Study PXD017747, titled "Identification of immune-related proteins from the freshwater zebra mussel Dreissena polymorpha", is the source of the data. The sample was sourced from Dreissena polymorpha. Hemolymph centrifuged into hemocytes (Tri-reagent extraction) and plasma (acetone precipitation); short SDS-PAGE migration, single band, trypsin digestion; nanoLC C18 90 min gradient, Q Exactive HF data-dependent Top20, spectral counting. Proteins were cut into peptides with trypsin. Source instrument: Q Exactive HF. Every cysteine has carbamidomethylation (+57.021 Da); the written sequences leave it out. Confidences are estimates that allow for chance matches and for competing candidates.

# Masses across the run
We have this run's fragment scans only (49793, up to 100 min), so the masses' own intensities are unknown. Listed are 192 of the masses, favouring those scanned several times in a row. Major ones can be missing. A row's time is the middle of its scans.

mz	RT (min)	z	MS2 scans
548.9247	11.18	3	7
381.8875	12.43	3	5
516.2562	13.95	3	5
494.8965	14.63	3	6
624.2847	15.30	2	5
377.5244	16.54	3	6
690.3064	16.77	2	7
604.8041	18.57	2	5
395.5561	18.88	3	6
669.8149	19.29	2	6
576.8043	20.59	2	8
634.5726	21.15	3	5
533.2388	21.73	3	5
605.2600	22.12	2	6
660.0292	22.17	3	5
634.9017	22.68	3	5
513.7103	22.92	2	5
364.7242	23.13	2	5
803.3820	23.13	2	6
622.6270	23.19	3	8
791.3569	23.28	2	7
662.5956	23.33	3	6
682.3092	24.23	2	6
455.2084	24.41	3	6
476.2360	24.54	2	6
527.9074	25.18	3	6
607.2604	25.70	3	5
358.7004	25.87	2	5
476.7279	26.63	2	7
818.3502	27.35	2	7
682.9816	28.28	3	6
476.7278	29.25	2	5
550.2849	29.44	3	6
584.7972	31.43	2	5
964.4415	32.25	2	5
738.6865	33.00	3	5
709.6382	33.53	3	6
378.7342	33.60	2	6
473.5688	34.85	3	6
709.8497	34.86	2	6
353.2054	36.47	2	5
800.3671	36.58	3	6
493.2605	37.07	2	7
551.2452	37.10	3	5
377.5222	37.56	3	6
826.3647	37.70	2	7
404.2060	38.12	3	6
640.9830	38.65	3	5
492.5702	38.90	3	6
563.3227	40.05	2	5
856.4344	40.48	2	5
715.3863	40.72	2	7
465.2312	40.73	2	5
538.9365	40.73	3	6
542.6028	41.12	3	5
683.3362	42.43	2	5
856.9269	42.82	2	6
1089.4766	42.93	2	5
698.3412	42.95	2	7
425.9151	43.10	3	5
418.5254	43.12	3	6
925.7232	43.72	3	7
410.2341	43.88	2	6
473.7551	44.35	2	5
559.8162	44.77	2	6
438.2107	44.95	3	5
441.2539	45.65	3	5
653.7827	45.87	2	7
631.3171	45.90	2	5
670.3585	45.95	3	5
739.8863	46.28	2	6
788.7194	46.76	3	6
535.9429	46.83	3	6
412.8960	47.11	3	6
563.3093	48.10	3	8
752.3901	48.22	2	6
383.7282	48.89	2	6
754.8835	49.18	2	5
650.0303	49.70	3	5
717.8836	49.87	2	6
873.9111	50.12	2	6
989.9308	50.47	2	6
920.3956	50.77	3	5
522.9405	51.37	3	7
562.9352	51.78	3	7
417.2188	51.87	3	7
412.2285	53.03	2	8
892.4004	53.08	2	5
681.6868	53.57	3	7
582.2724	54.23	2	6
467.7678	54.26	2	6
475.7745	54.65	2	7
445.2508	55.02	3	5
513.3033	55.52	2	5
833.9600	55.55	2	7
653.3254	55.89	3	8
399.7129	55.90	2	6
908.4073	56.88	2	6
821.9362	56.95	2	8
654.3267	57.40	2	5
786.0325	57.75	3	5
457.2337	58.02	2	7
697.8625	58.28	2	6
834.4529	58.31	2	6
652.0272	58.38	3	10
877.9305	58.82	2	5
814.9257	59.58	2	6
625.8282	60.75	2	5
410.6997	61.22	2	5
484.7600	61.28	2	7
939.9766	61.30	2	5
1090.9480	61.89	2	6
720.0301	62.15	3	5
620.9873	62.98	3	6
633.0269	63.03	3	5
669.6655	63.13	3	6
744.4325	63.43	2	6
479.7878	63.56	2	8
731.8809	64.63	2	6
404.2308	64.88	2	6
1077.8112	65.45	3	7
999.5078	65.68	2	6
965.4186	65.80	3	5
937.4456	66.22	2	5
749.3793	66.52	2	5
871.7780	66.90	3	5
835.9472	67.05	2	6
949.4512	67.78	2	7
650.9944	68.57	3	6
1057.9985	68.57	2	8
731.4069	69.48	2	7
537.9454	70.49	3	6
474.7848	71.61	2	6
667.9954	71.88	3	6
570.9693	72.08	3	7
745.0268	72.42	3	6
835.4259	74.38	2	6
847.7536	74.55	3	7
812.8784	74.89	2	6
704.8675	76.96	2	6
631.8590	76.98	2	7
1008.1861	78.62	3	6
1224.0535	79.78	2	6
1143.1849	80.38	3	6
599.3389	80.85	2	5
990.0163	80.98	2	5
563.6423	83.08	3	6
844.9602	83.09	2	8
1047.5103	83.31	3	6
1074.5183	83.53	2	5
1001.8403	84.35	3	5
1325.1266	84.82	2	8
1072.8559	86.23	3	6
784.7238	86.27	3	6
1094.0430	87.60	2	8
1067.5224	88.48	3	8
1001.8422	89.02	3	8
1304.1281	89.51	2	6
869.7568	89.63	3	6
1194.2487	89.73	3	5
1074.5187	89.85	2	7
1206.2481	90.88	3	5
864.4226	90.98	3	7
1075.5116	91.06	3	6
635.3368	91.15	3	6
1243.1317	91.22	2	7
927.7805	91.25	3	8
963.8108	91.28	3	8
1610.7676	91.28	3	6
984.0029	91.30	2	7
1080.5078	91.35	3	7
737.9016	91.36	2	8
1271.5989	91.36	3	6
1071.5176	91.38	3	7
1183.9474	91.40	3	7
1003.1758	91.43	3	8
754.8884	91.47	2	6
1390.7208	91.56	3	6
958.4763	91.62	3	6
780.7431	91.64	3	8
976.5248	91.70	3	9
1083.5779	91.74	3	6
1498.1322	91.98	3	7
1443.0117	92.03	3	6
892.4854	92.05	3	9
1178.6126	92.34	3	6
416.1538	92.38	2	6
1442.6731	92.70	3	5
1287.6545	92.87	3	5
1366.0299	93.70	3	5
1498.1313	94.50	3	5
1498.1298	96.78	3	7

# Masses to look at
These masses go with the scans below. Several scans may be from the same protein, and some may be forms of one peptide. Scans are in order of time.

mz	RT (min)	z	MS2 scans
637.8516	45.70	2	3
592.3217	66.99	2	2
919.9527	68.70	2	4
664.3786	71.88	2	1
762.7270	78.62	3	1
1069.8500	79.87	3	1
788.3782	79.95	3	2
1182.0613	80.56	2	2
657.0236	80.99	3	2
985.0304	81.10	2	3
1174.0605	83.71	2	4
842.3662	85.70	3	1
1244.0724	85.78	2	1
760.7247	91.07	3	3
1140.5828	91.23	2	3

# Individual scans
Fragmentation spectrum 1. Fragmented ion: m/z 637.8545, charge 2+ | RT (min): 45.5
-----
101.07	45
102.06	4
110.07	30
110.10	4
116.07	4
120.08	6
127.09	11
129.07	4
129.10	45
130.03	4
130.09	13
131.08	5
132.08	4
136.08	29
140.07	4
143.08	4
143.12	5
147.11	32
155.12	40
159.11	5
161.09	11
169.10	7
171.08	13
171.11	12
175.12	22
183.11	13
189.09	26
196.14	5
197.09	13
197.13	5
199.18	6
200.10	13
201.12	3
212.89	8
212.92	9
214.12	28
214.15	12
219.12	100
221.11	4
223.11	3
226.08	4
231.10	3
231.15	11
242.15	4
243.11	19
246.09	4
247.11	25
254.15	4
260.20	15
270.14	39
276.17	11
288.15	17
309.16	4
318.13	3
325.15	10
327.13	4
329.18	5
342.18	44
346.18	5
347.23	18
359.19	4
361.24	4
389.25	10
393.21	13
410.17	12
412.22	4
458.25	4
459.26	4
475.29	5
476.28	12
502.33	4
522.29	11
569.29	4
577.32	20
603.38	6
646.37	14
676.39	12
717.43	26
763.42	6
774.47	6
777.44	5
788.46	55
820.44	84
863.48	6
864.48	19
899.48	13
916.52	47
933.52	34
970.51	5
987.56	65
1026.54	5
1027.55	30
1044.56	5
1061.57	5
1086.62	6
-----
Peptide: VNQIGSVTESIK (very high)
What each peak is: 147.11 is y1; 260.20 is y2; 347.23 is y3; 476.28 is y4; 577.32 is y5; 676.39 is y6; 763.42 is y7; 820.44 is y8; 933.52 is y9; 214.12 is b2; 342.18 is b3; 129.10 is y1-H2O; 130.09 is y1-NH3; 1044.56 is y10-NH3; 522.29 is y10-H2O(2+); 197.09 is b2-NH3; 325.15 is b3-NH3; 270.14 is int. SVT-H2O; 288.15 is int. SVT; 101.07 is imm(Q); 102.06 is imm(E)

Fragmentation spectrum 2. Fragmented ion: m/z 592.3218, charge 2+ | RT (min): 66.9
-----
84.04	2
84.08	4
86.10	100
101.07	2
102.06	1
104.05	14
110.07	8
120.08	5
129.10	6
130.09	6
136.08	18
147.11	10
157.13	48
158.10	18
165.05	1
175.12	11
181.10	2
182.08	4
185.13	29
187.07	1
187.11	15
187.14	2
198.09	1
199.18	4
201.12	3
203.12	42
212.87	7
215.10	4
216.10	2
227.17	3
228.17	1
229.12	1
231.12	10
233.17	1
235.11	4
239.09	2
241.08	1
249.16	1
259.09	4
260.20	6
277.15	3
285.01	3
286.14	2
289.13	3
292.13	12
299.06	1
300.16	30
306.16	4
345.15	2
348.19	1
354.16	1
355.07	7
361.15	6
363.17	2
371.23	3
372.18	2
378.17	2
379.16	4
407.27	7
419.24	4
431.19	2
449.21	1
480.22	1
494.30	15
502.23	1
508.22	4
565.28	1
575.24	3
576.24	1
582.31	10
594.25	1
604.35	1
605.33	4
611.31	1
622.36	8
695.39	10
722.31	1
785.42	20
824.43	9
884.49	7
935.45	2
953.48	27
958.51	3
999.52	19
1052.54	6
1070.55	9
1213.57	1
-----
Peptide: LADVYQSFIK (very high)
What each peak is: 147.11 is y1; 260.20 is y2; 407.27 is y3; 494.30 is y4; 622.36 is y5; 785.42 is y6; 884.49 is y7; 999.52 is y8; 1070.55 is y9; 185.13 is b2; 300.16 is b3; 129.10 is y1-H2O; 130.09 is y1-NH3; 604.35 is y5-H2O; 605.33 is y5-NH3; 1052.54 is y9-H2O; 157.13 is a2; 187.07 is int. AD; 187.11 is int. DV-CO; 198.09 is int. QS-H2O; 215.10 is int. DV; 216.10 is int. QS; 235.11 is int. SF; 286.14 is int. ADV; 292.13 is int. YQ; 345.15 is int. QSF-H2O; 348.19 is int. SFI; 361.15 is int. YQS-H2O; 363.17 is int. QSF; 378.17 is int. DVY; 379.16 is int. YQS; 449.21 is int. ADVY; 84.04 is imm(Q-NH3); 84.08 is imm(K-NH3); 86.10 is imm(L/I); 101.07 is imm(Q); 120.08 is imm(F); 136.08 is imm(Y)
Probably co-isolated: MVEEIYLMR/2 at m/z 592.29, with 175.12 is y1; 231.12 is b2; 306.16 is y2; 419.24 is y3; 582.31 is y4; 695.39 is y5; 824.43 is y6; 953.48 is y7

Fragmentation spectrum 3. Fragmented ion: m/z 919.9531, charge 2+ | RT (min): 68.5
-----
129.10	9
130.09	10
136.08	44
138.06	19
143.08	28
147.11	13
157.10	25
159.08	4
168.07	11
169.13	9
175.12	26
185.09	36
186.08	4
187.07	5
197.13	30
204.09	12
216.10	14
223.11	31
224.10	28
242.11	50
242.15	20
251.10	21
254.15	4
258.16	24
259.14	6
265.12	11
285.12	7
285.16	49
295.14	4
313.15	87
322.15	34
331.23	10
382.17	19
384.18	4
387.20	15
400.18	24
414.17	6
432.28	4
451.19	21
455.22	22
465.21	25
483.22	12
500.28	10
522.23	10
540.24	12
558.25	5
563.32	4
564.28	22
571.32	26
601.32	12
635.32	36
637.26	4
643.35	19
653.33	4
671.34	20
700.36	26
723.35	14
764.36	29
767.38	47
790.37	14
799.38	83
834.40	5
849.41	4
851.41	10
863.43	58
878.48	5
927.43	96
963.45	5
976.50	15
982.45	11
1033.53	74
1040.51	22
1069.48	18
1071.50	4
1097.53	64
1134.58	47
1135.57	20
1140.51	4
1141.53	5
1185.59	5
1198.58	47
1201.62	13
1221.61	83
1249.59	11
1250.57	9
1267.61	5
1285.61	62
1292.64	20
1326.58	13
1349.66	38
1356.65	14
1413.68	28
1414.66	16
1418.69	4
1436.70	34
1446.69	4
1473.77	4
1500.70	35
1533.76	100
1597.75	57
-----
Peptide: AAVPSGASTGIYEALEM(ox)R (very high)
What each peak is: 175.12 is y1; 322.15 is y2; 451.19 is y3; 564.28 is y4; 635.32 is y5; 764.36 is y6; 927.43 is y7; 1040.51 is y8; 1097.53 is y9; 1198.58 is y10; 1285.61 is y11; 1356.65 is y12; 1413.68 is y13; 1500.70 is y14; 1597.75 is y15; 143.08 is b2; 242.15 is b3; 258.16 is y2-CH4SO; 387.20 is y3-CH4SO; 500.28 is y4-CH4SO; 571.32 is y5-CH4SO; 700.36 is y6-CH4SO; 863.43 is y7-CH4SO; 1033.53 is y9-CH4SO; 1134.58 is y10-CH4SO; 1221.61 is y11-CH4SO; 1267.61 is y11-H2O; 1349.66 is y13-CH4SO; 1436.70 is y14-CH4SO; 1533.76 is y15-CH4SO; 790.37 is y15-H2O(2+); 216.10 is int. SGA; 224.10 is int. PSG-H2O; 242.11 is int. PSG; 313.15 is int. PSGA; 400.18 is int. PSGAS; 136.08 is imm(Y)

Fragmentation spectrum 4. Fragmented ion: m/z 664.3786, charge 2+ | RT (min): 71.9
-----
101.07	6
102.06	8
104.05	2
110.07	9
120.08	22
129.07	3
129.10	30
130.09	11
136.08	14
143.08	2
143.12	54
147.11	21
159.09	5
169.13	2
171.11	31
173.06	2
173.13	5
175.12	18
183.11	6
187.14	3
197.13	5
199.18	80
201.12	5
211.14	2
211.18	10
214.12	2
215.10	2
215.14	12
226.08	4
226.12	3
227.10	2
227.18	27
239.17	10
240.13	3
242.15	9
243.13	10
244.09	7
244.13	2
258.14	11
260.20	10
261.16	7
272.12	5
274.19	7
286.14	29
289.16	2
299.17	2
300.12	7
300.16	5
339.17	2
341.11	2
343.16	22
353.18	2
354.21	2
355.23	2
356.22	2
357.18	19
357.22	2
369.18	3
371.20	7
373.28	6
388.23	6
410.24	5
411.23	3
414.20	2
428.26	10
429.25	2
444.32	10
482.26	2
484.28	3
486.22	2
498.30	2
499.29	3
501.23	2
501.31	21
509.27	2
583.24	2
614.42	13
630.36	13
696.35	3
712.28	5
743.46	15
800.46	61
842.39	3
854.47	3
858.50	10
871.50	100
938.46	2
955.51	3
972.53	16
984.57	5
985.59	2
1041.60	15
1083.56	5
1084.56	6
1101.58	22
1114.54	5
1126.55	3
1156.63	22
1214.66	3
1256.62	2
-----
Peptide: ILENDEGLALLK (very high)
What each peak is: 147.11 is y1; 260.20 is y2; 373.28 is y3; 444.32 is y4; 614.42 is y6; 743.46 is y7; 858.50 is y8; 972.53 is y9; 1101.58 is y10; 1214.66 is y11; 227.18 is b2; 356.22 is b3; 129.10 is y1-H2O; 130.09 is y1-NH3; 955.51 is y9-NH3; 1083.56 is y10-H2O; 1084.56 is y10-NH3; 199.18 is a2; 242.15 is int. GLA; 300.16 is int. EGL; 339.17 is int. LEN-H2O; 355.23 is int. GLAL; 357.18 is int. LEN; 102.06 is imm(E)

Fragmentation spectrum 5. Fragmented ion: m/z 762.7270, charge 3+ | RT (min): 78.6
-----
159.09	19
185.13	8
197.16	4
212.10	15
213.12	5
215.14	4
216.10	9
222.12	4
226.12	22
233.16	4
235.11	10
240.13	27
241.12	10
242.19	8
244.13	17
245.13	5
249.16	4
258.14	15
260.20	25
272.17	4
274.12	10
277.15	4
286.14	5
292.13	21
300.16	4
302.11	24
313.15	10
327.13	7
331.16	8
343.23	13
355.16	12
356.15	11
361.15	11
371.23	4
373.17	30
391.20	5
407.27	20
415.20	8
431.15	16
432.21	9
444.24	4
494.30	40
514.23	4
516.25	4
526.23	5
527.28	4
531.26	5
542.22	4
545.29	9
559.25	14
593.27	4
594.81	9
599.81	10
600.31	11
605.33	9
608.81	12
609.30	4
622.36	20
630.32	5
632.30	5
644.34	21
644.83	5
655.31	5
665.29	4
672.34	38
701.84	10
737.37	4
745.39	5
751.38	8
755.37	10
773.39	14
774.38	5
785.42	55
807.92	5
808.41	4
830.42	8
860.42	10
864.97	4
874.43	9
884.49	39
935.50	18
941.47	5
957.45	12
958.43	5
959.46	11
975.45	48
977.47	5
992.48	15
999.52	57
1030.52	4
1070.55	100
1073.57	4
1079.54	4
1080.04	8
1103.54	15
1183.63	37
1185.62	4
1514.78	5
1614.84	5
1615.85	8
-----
Relative to scan 2, the neutral mass is about 1102.53 Da heavier. Recurring here: scan 2's y2, y3, y4, y5, y6, y7, y8 and y9.
Peptide: KEDWLTSDKLADVYQSFIK (very high)
What each peak is: 260.20 is y2; 407.27 is y3; 494.30 is y4; 622.36 is y5; 785.42 is y6; 884.49 is y7; 999.52 is y8; 1070.55 is y9; 1183.63 is y10; 1614.84 is y14; 807.92 is y14(2+); 1079.54 is y18(2+); 258.14 is b2; 373.17 is b3; 559.25 is b4; 672.34 is b5; 773.39 is b6; 860.42 is b7; 975.45 is b8; 1103.54 is b9; 608.81 is b10(2+); 644.34 is b11(2+); 701.84 is b12(2+); 751.38 is b13(2+); 242.19 is y2-H2O; 605.33 is y5-NH3; 240.13 is b2-H2O; 241.12 is b2-NH3; 355.16 is b3-H2O; 356.15 is b3-NH3; 542.22 is b4-NH3; 655.31 is b5-NH3; 755.37 is b6-H2O; 599.81 is b10-H2O(2+); 600.31 is b10-NH3(2+); 531.26 is a4; 745.39 is a6; 185.13 is int. LA; 215.14 is int. LT; 216.10 is int. QS; 235.11 is int. SF; 244.13 is int. DK; 274.12 is int. DW-CO; 286.14 is int. ADV; 292.13 is int. YQ; 302.11 is int. DW; 313.15 is int. SDK-H2O; 331.16 is int. SDK; 391.20 is int. VYQ; 415.20 is int. DWL; 431.15 is int. EDW; 432.21 is int. TSDK; 516.25 is int. DWLT; 526.23 is int. YQSF; 159.09 is imm(W); 1080.04 is y18(2+)+i; 1615.85 is y14+i

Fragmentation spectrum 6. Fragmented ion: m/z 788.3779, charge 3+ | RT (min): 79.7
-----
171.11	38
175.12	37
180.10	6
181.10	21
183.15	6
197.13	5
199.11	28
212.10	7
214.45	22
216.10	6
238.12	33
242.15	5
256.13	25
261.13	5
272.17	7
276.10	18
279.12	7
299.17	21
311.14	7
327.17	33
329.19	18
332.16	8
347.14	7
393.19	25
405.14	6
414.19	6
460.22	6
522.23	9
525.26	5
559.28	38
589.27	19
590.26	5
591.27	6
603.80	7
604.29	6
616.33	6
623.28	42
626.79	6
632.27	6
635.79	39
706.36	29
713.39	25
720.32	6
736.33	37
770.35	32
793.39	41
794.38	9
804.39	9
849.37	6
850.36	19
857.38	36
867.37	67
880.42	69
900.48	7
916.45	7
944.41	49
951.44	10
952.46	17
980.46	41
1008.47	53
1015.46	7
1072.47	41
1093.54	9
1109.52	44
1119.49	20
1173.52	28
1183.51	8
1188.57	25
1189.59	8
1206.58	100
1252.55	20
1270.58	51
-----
Peptide: LAM(ox)QEFMILPTGASSFTEAM(ox)R (very high)
What each peak is: 175.12 is y1; 393.19 is y3; 522.23 is y4; 623.28 is y5; 770.35 is y6; 857.38 is y7; 944.41 is y8; 1015.46 is y9; 1072.47 is y10; 1173.52 is y11; 1270.58 is y12; 635.79 is y12(2+); 952.46 is y17(2+); 332.16 is b3; 460.22 is b4; 589.27 is b5; 736.33 is b6; 867.37 is b7; 980.46 is b8; 1093.54 is b9; 329.19 is y3-CH4SO; 559.28 is y5-CH4SO; 706.36 is y6-CH4SO; 793.39 is y7-CH4SO; 880.42 is y8-CH4SO; 1008.47 is y10-CH4SO; 1109.52 is y11-CH4SO; 1206.58 is y12-CH4SO; 1252.55 is y12-H2O; 603.80 is y12-CH4SO(2+); 626.79 is y12-H2O(2+); 849.37 is b7-H2O; 171.11 is int. PT-CO; 181.10 is int. PT-H2O; 199.11 is int. PT; 216.10 is int. GAS; 238.12 is int. PTG-H2O; 256.13 is int. PTG; 276.10 is int. M(ox)Q; 279.12 is int. FM; 327.17 is int. PTGA; 347.14 is int. AM(ox)Q

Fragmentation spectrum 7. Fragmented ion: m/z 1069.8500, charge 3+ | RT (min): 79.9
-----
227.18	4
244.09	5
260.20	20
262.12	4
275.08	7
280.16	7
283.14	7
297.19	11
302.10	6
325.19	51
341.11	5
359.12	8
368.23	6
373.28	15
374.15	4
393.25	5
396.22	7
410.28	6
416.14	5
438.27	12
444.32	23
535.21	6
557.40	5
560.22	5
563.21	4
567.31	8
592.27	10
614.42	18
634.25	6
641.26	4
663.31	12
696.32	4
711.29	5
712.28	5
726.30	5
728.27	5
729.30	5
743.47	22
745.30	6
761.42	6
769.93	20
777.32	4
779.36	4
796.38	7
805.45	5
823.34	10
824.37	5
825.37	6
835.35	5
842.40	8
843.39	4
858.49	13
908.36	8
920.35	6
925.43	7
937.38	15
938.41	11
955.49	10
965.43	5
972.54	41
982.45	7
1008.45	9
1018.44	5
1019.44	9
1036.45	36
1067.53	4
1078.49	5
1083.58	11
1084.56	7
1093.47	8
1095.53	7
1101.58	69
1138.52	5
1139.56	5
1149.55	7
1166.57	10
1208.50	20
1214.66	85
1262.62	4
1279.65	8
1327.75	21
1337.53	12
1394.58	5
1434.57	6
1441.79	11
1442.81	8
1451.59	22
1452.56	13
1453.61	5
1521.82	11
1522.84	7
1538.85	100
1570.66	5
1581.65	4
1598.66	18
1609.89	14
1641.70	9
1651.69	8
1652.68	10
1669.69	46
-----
Compared with scan 4, this peptide measures about 1879.79 Da heavier. Recurring here: that scan's y3, y4, y6, y7, y8, y9, y10 and y11.
Peptide: KYGQDACNVGDEGGFAPNILENDEGLALLK (very high)
What each peak is: 260.20 is y2; 373.28 is y3; 444.32 is y4; 557.40 is y5; 614.42 is y6; 743.47 is y7; 858.49 is y8; 972.54 is y9; 1101.58 is y10; 1214.66 is y11; 1327.75 is y12; 1441.79 is y13; 1538.85 is y14; 769.93 is y14(2+); 1609.89 is y15; 805.45 is y15(2+); 592.27 is b5; 663.31 is b6; 823.34 is b7; 937.38 is b8; 1036.45 is b9; 1093.47 is b10; 1208.50 is b11; 1337.53 is b12; 1394.58 is b13; 1451.59 is b14; 726.30 is b14(2+); 1598.66 is b15; 1669.69 is b16; 835.35 is b16(2+); 1083.58 is y10-H2O; 1084.56 is y10-NH3; 1521.82 is y14-NH3; 761.42 is y14-NH3(2+); 920.35 is b8-NH3; 1018.44 is b9-H2O; 1019.44 is b9-NH3; 1434.57 is b14-NH3; 1651.69 is b16-H2O; 1652.68 is b16-NH3; 1570.66 is a15; 1641.70 is a16; 227.18 is int. IL; 244.09 is int. QD; 262.12 is int. GGF; 275.08 is int. CN; 283.14 is int. APN; 302.10 is int. GDE; 325.19 is int. PNI; 341.11 is int. END-H2O; 359.12 is int. END; 374.15 is int. CNV; 396.22 is int. APNI; 416.14 is int. NDEG; 438.27 is int. PNIL; 567.31 is int. PNILE

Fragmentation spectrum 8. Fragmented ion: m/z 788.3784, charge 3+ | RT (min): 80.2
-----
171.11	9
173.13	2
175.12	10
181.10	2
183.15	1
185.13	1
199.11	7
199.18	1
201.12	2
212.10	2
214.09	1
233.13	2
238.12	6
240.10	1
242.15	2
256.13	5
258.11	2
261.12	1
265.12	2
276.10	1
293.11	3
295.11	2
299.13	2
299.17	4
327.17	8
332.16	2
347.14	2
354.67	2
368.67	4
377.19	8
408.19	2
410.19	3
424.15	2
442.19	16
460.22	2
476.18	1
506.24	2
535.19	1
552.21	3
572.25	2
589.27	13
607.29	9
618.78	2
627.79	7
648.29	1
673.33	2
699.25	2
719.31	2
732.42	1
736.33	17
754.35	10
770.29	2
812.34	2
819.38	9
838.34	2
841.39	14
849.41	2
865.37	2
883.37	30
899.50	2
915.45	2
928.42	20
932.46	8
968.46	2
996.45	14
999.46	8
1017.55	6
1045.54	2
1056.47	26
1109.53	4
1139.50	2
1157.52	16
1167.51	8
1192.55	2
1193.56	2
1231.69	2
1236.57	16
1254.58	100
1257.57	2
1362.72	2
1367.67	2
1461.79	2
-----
The same precursor as scan 6. A modification may sit on another residue here, which would move the fragments between the two sites. The peaks in common include scan 6's b3, b4, b5, b6 and y1.
Peptide: LAM(ox)QEFM(ox)ILPTGASSFTEAMR (very high)
What each peak is: 175.12 is y1; 377.19 is y3; 506.24 is y4; 607.29 is y5; 754.35 is y6; 841.39 is y7; 928.42 is y8; 999.46 is y9; 1056.47 is y10; 1157.52 is y11; 1254.58 is y12; 627.79 is y12(2+); 1367.67 is y13; 185.13 is b2; 332.16 is b3; 460.22 is b4; 589.27 is b5; 736.33 is b6; 883.37 is b7; 996.45 is b8; 1109.53 is b9; 368.67 is y6-H2O(2+); 1139.50 is y11-H2O; 1236.57 is y12-H2O; 618.78 is y12-H2O(2+); 719.31 is b6-NH3; 865.37 is b7-H2O; 1045.54 is b9-CH4SO; 968.46 is a8; 171.11 is int. PT-CO; 181.10 is int. PT-H2O; 199.11 is int. PT; 233.13 is int. M(ox)I-CO; 238.12 is int. PTG-H2O; 256.13 is int. PTG; 258.11 is int. QE; 261.12 is int. M(ox)I; 276.10 is int. M(ox)Q; 295.11 is int. FM(ox); 347.14 is int. AM(ox)Q; 408.19 is int. FM(ox)I; 424.15 is int. EFM(ox); 476.18 is int. AM(ox)QE; 552.21 is int. M(ox)QEF

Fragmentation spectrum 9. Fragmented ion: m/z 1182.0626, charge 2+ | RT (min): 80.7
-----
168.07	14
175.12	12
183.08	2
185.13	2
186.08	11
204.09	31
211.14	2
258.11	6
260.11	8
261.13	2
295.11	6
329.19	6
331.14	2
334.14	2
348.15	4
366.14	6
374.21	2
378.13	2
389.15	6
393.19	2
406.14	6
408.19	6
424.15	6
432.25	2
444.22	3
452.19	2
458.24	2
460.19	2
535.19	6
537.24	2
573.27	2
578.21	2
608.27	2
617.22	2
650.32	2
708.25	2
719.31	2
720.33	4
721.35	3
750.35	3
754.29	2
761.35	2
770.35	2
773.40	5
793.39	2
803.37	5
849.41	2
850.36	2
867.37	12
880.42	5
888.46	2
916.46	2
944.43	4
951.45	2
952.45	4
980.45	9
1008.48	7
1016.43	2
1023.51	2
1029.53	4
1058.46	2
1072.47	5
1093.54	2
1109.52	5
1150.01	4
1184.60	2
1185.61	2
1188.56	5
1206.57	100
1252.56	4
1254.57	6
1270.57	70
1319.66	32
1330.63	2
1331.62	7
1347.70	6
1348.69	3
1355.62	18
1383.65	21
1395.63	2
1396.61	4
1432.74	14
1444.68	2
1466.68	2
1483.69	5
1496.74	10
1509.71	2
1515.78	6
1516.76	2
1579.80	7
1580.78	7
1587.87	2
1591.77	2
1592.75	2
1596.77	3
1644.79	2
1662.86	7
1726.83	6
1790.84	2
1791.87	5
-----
Same neutral mass as scan 6, in a different charge state. A modification may sit on another residue here, which would move the fragments between the two sites. Shared peaks include scan 6's b8, b9, y1, y3, y6, y8, y10 and y12.
Peptide: LAMQEFM(ox)ILPTGASSFTEAM(ox)R (very high)
What each peak is: 175.12 is y1; 393.19 is y3; 770.35 is y6; 944.43 is y8; 1072.47 is y10; 1270.57 is y12; 1383.65 is y13; 1496.74 is y14; 1790.84 is y16; 185.13 is b2; 444.22 is b4; 573.27 is b5; 720.33 is b6; 867.37 is b7; 980.45 is b8; 1093.54 is b9; 1348.69 is b12; 458.24 is y4-CH4SO; 793.39 is y7-CH4SO; 880.42 is y8-CH4SO; 1008.48 is y10-CH4SO; 1109.52 is y11-CH4SO; 1206.57 is y12-CH4SO; 1252.56 is y12-H2O; 1319.66 is y13-CH4SO; 1432.74 is y14-CH4SO; 951.45 is y17-H2O(2+); 850.36 is b7-NH3; 916.46 is b8-CH4SO; 1330.63 is b12-H2O; 1331.62 is b12-NH3; 331.14 is int. AMQ; 374.21 is int. M(ox)IL; 389.15 is int. MQE; 406.14 is int. EFM(ox)-H2O; 408.19 is int. FM(ox)I; 424.15 is int. EFM(ox); 460.19 is int. AMQE; 537.24 is int. EFM(ox)I

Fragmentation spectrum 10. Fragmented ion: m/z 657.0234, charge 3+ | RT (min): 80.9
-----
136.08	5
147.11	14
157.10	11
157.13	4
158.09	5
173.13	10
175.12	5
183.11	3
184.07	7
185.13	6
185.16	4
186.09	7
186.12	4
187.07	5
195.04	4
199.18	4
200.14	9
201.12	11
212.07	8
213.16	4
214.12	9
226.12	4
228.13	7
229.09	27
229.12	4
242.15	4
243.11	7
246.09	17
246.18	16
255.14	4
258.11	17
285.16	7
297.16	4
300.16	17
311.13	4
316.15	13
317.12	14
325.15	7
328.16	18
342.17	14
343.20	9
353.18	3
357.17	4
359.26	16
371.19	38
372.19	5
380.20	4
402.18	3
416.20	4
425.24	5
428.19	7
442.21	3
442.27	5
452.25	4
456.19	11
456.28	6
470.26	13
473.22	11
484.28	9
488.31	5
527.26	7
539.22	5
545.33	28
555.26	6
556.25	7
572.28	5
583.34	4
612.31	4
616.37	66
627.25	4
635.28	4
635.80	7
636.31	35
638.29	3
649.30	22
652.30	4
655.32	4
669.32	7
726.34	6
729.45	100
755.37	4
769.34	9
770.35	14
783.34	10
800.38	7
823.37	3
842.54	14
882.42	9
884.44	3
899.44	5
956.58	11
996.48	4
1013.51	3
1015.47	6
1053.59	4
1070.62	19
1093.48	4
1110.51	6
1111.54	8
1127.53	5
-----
Peptide: GVMNAVNNVNNIIAGELVK (very high)
What each peak is: 147.11 is y1; 246.18 is y2; 359.26 is y3; 488.31 is y4; 545.33 is y5; 616.37 is y6; 729.45 is y7; 842.54 is y8; 956.58 is y9; 1070.62 is y10; 157.10 is b2; 402.18 is b4; 473.22 is b5; 572.28 is b6; 800.38 is b8; 899.44 is b9; 1127.53 is b11; 1053.59 is y10-NH3; 456.19 is b5-NH3; 555.26 is b6-NH3; 783.34 is b8-NH3; 882.42 is b9-NH3; 1110.51 is b11-NH3; 242.15 is int. IAG; 258.11 is int. AGE; 285.16 is int. NAV; 300.16 is int. GEL; 328.16 is int. VNN; 342.17 is int. NNI; 371.19 is int. IAGE; 416.20 is int. VMNA; 442.21 is int. NNVN

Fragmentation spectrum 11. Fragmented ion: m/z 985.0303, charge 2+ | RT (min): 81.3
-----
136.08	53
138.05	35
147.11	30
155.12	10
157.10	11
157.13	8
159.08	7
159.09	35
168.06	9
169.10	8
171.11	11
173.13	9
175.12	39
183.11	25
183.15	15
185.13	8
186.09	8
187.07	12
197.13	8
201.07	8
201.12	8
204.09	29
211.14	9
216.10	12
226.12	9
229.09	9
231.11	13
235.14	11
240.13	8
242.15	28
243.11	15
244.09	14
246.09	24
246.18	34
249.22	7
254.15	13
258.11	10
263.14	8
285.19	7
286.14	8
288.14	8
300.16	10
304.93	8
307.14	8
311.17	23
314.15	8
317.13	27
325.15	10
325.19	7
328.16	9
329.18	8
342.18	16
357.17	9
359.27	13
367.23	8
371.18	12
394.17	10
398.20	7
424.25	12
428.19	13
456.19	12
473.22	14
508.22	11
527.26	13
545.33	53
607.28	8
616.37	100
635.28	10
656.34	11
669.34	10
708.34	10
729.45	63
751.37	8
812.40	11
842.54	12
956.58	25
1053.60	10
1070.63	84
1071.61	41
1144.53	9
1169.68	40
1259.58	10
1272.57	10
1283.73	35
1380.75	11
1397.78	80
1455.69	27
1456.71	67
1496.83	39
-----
The same neutral mass as scan 10, in a different charge state and at about the same time. Shared peaks include scan 10's y2, y3, y5, y6, y7, y8, y9 and y10.
Peptide: GVMNAVNNVNNIIAGELVK (very high)
What each peak is: 147.11 is y1; 246.18 is y2; 359.27 is y3; 545.33 is y5; 616.37 is y6; 729.45 is y7; 842.54 is y8; 956.58 is y9; 1070.63 is y10; 1169.68 is y11; 1283.73 is y12; 1397.78 is y13; 1496.83 is y14; 157.10 is b2; 288.14 is b3; 473.22 is b5; 1053.60 is y10-NH3; 1380.75 is y13-NH3; 456.19 is b5-NH3; 242.15 is int. IAG; 258.11 is int. AGE; 300.16 is int. GEL; 317.13 is int. MNA; 328.16 is int. VNN; 342.18 is int. NNI

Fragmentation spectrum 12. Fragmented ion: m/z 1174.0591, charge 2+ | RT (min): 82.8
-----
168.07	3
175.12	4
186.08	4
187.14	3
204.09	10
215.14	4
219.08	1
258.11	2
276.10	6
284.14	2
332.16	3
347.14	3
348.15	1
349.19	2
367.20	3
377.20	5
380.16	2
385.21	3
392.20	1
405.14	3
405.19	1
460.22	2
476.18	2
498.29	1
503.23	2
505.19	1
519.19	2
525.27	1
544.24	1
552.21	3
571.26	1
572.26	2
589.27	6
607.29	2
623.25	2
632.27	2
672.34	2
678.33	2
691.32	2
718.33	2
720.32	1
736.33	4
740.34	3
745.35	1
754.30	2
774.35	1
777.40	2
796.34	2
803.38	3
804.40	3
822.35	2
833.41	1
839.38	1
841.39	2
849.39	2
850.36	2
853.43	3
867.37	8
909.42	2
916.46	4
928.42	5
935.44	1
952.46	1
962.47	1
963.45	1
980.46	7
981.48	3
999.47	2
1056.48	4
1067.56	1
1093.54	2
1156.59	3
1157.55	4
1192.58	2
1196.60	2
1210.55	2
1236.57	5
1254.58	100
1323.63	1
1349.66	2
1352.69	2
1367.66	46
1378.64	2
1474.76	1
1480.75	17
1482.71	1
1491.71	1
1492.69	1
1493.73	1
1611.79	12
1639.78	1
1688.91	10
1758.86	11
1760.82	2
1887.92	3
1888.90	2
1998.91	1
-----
Compared with scan 9, this peptide measures about 16.01 Da lighter. Shared peaks include scan 9's b7, b8, b9 and y1. Moved by the same mass: that scan's y8 to 928.42, y10 to 1056.48, y12 to 1254.58, y13 to 1367.66, y14 to 1480.75.
Peptide: LAM(ox)QEFMILPTGASSFTEAMR (very high)
What each peak is: 175.12 is y1; 377.20 is y3; 607.29 is y5; 841.39 is y7; 928.42 is y8; 999.47 is y9; 1056.48 is y10; 1254.58 is y12; 1367.66 is y13; 1480.75 is y14; 1611.79 is y15; 1758.86 is y16; 1887.92 is y17; 332.16 is b3; 460.22 is b4; 589.27 is b5; 736.33 is b6; 867.37 is b7; 980.46 is b8; 1093.54 is b9; 1236.57 is y12-H2O; 1349.66 is y13-H2O; 935.44 is y17-H2O(2+); 571.26 is b5-H2O; 672.34 is b6-CH4SO; 718.33 is b6-H2O; 803.38 is b7-CH4SO; 916.46 is b8-CH4SO; 839.38 is a7; 952.46 is a8; 219.08 is int. AM(ox); 258.11 is int. QE; 276.10 is int. M(ox)Q; 347.14 is int. AM(ox)Q; 392.20 is int. FMI; 405.14 is int. M(ox)QE; 476.18 is int. AM(ox)QE; 552.21 is int. M(ox)QEF

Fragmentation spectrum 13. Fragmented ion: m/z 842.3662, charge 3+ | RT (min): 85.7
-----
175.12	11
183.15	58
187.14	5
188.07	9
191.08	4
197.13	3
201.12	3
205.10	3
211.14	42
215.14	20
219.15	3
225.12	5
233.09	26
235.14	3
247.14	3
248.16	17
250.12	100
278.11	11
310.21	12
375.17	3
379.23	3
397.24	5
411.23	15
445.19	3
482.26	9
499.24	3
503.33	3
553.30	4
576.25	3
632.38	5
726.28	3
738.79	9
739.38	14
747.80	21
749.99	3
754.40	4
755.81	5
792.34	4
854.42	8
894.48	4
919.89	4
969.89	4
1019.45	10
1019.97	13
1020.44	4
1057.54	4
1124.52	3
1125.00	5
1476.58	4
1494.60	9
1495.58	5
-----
Peptide: NYPIVSIEDPFDQDDWAAYTK with a potassium ion in place of a proton (+37.956 Da); the site is not settled (low)
What each peak is: 248.16 is y2; 411.23 is y3; 482.26 is y4; 553.30 is y5; 739.38 is y6; 1494.60 is y12; 747.80 is y12(2+); 969.89 is y16(2+); 278.11 is b2; 375.17 is b3; 1476.58 is y12-H2O; 738.79 is y12-H2O(2+); 250.12 is a2; 183.15 is int. PI-CO; 201.12 is int. SI; 211.14 is int. PI; 310.21 is int. PIV; 397.24 is int. PIVS; 445.19 is int. SIED

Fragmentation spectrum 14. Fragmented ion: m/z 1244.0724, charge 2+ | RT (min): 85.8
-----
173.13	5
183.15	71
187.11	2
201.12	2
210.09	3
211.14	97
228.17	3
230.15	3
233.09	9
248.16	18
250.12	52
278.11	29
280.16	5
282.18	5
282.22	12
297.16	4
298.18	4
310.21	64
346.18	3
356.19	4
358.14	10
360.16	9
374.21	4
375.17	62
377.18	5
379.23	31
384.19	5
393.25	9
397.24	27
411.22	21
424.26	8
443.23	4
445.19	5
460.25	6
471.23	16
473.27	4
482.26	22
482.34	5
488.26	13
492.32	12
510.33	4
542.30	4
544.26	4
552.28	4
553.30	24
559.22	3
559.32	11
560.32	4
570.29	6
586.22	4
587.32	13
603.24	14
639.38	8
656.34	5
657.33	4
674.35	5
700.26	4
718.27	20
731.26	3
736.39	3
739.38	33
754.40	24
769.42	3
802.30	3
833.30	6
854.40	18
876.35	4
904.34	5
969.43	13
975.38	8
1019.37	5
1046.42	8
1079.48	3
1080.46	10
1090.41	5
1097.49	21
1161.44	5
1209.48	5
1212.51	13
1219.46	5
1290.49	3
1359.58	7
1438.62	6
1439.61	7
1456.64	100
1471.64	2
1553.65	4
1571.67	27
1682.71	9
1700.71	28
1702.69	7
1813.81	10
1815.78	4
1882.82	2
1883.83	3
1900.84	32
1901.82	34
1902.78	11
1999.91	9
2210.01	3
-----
Peptide: NYPIVSIEDPFDQDDWAAYTK (very high)
What each peak is: 248.16 is y2; 411.22 is y3; 482.26 is y4; 553.30 is y5; 739.38 is y6; 854.40 is y7; 969.43 is y8; 1097.49 is y9; 1212.51 is y10; 1359.58 is y11; 1456.64 is y12; 1571.67 is y13; 1700.71 is y14; 1813.81 is y15; 1900.84 is y16; 1999.91 is y17; 2210.01 is y19; 278.11 is b2; 375.17 is b3; 587.32 is b5; 674.35 is b6; 230.15 is y2-H2O; 1079.48 is y9-H2O; 1080.46 is y9-NH3; 1438.62 is y12-H2O; 1439.61 is y12-NH3; 1553.65 is y13-H2O; 1682.71 is y14-H2O; 1882.82 is y16-H2O; 358.14 is b3-NH3; 471.23 is b4-NH3; 570.29 is b5-NH3; 656.34 is b6-H2O; 657.33 is b6-NH3; 769.42 is b7-H2O; 250.12 is a2; 559.32 is a5; 173.13 is int. SI-CO; 183.15 is int. PI-CO; 187.11 is int. VS; 201.12 is int. SI; 211.14 is int. PI; 310.21 is int. PIV; 360.16 is int. DPF; 374.21 is int. YPI; 397.24 is int. PIVS; 473.27 is int. YPIV; 510.33 is int. PIVSI; 603.24 is int. PFDQD; 718.27 is int. PFDQDD; 1883.83 is y16-H2O+i

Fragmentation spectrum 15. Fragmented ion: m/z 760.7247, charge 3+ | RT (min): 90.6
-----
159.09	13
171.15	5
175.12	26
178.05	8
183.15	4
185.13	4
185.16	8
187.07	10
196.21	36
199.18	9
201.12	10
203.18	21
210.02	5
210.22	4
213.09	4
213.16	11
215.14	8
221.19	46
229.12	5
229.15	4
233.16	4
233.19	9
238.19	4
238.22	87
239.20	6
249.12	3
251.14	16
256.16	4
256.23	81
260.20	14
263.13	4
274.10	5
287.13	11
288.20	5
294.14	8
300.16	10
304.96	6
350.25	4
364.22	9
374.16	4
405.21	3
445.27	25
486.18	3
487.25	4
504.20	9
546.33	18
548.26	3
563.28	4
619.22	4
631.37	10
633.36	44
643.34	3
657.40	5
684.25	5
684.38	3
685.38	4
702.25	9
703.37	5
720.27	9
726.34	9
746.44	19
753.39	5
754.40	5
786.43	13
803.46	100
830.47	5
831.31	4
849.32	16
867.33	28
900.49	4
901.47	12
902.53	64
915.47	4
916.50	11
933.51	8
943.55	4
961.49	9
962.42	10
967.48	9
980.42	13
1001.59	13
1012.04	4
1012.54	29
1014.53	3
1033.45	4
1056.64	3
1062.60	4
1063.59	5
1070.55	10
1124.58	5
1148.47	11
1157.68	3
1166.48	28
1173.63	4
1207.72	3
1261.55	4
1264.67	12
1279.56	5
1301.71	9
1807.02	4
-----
Peptide: SGETEDTFIADLVVGLSTGQIK (very high)
What each peak is: 260.20 is y2; 445.27 is y4; 546.33 is y5; 633.36 is y6; 746.44 is y7; 803.46 is y8; 902.53 is y9; 1001.59 is y10; 274.10 is b3; 504.20 is b5; 619.22 is b6; 720.27 is b7; 867.33 is b8; 980.42 is b9; 1166.48 is b11; 1279.56 is b12; 786.43 is y8-NH3; 486.18 is b5-H2O; 702.25 is b7-H2O; 849.32 is b8-H2O; 962.42 is b9-H2O; 1033.45 is b10-H2O; 1148.47 is b11-H2O; 1261.55 is b12-H2O; 256.16 is int. VVG; 287.13 is int. TGQ; 300.16 is int. IAD; 374.16 is int. STGQ

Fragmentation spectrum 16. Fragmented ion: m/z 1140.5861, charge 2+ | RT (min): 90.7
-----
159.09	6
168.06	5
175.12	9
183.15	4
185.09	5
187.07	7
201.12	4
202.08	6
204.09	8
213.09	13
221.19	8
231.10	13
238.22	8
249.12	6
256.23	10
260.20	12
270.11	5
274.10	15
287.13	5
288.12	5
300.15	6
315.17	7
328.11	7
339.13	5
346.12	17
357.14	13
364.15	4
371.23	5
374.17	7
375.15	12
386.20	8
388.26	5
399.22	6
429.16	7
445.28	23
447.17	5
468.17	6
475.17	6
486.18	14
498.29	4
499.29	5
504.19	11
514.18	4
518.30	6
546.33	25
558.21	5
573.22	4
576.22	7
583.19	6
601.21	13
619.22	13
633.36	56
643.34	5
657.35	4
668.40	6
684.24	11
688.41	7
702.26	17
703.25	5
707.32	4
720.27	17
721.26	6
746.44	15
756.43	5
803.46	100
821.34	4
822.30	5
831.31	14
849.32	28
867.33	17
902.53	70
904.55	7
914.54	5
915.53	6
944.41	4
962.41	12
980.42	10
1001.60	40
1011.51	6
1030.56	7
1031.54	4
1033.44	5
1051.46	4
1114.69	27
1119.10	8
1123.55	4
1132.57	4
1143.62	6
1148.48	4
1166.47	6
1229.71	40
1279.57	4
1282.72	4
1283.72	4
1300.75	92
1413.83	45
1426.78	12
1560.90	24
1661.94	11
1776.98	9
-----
Same neutral mass as scan 15, in a different charge state and at about the same time. The peaks in common include that scan's y2, y4, y5, y6, y7, y8, y9 and y10.
Peptide: SGETEDTFIADLVVGLSTGQIK (very high)
What each peak is: 260.20 is y2; 388.26 is y3; 445.28 is y4; 546.33 is y5; 633.36 is y6; 746.44 is y7; 803.46 is y8; 902.53 is y9; 1001.60 is y10; 1114.69 is y11; 1229.71 is y12; 1300.75 is y13; 1413.83 is y14; 1560.90 is y15; 1661.94 is y16; 1776.98 is y17; 274.10 is b3; 375.15 is b4; 504.19 is b5; 619.22 is b6; 720.27 is b7; 867.33 is b8; 980.42 is b9; 1051.46 is b10; 1279.57 is b12; 371.23 is y3-NH3; 1283.72 is y13-NH3; 357.14 is b4-H2O; 486.18 is b5-H2O; 601.21 is b6-H2O; 702.26 is b7-H2O; 849.32 is b8-H2O; 962.41 is b9-H2O; 1033.44 is b10-H2O; 1148.48 is b11-H2O; 187.07 is int. GE; 201.12 is int. LS; 213.09 is int. ET-H2O; 231.10 is int. ET; 249.12 is int. TF; 270.11 is int. GET-H2O; 287.13 is int. TGQ; 288.12 is int. GET; 300.15 is int. IAD; 328.11 is int. TED-H2O; 346.12 is int. TED; 364.15 is int. DTF; 374.17 is int. STGQ; 399.22 is int. ADLV

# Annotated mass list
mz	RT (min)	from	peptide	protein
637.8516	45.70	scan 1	VNQIGSVTESIK	Enolase (A0A9D4IQG2)
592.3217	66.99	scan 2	LADVYQSFIK	Enolase (A0A9D4IQG2)
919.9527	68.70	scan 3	AAVPSGASTGIYEALEM(ox)R	Enolase (A0A9D4IQG2)
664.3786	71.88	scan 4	ILENDEGLALLK	Enolase (A0A9D4IQG2)
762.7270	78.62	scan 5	KEDWLTSDKLADVYQSFIK	Enolase (A0A9D4IQG2)
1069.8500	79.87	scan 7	KYGQDACNVGDEGGFAPNILENDEGLALLK	Enolase (A0A9D4IQG2)
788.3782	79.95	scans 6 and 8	LAM(ox)QEFM(ox)ILPTGASSFTEAMR	Enolase (A0A9D4IQG2)
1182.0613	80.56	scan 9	LAMQEFM(ox)ILPTGASSFTEAM(ox)R	Enolase (A0A9D4IQG2)
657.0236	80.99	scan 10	GVMNAVNNVNNIIAGELVK	Enolase (A0A9D4IQG2)
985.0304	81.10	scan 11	GVMNAVNNVNNIIAGELVK	Enolase (A0A9D4IQG2)
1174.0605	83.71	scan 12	LAM(ox)QEFMILPTGASSFTEAMR	Enolase (A0A9D4IQG2)
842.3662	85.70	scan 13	NYPIVSIEDPFDQDDWAAYTK with a potassium ion in place of a proton (+37.956 Da); the site is not settled (only a guess)	Enolase (A0A9D4IQG2), if the peptide is right
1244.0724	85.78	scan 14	NYPIVSIEDPFDQDDWAAYTK	Enolase (A0A9D4IQG2)
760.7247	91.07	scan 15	SGETEDTFIADLVVGLSTGQIK	Enolase (A0A9D4IQG2)
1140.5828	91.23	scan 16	SGETEDTFIADLVVGLSTGQIK	Enolase (A0A9D4IQG2)

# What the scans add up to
- Scans 1, 2, 3, 4, 5, 6, 7, 8, 9, 10, 11, 12, 14, 15 and 16: 10 peptides of Enolase (DPMN_159151, A0A9D4IQG2). These scans cover residues 33-50, 61-79, 163-183, 199-228, 268-307, 345-356 and 374-395 of its 436 residues. Scan 13 may belong here too.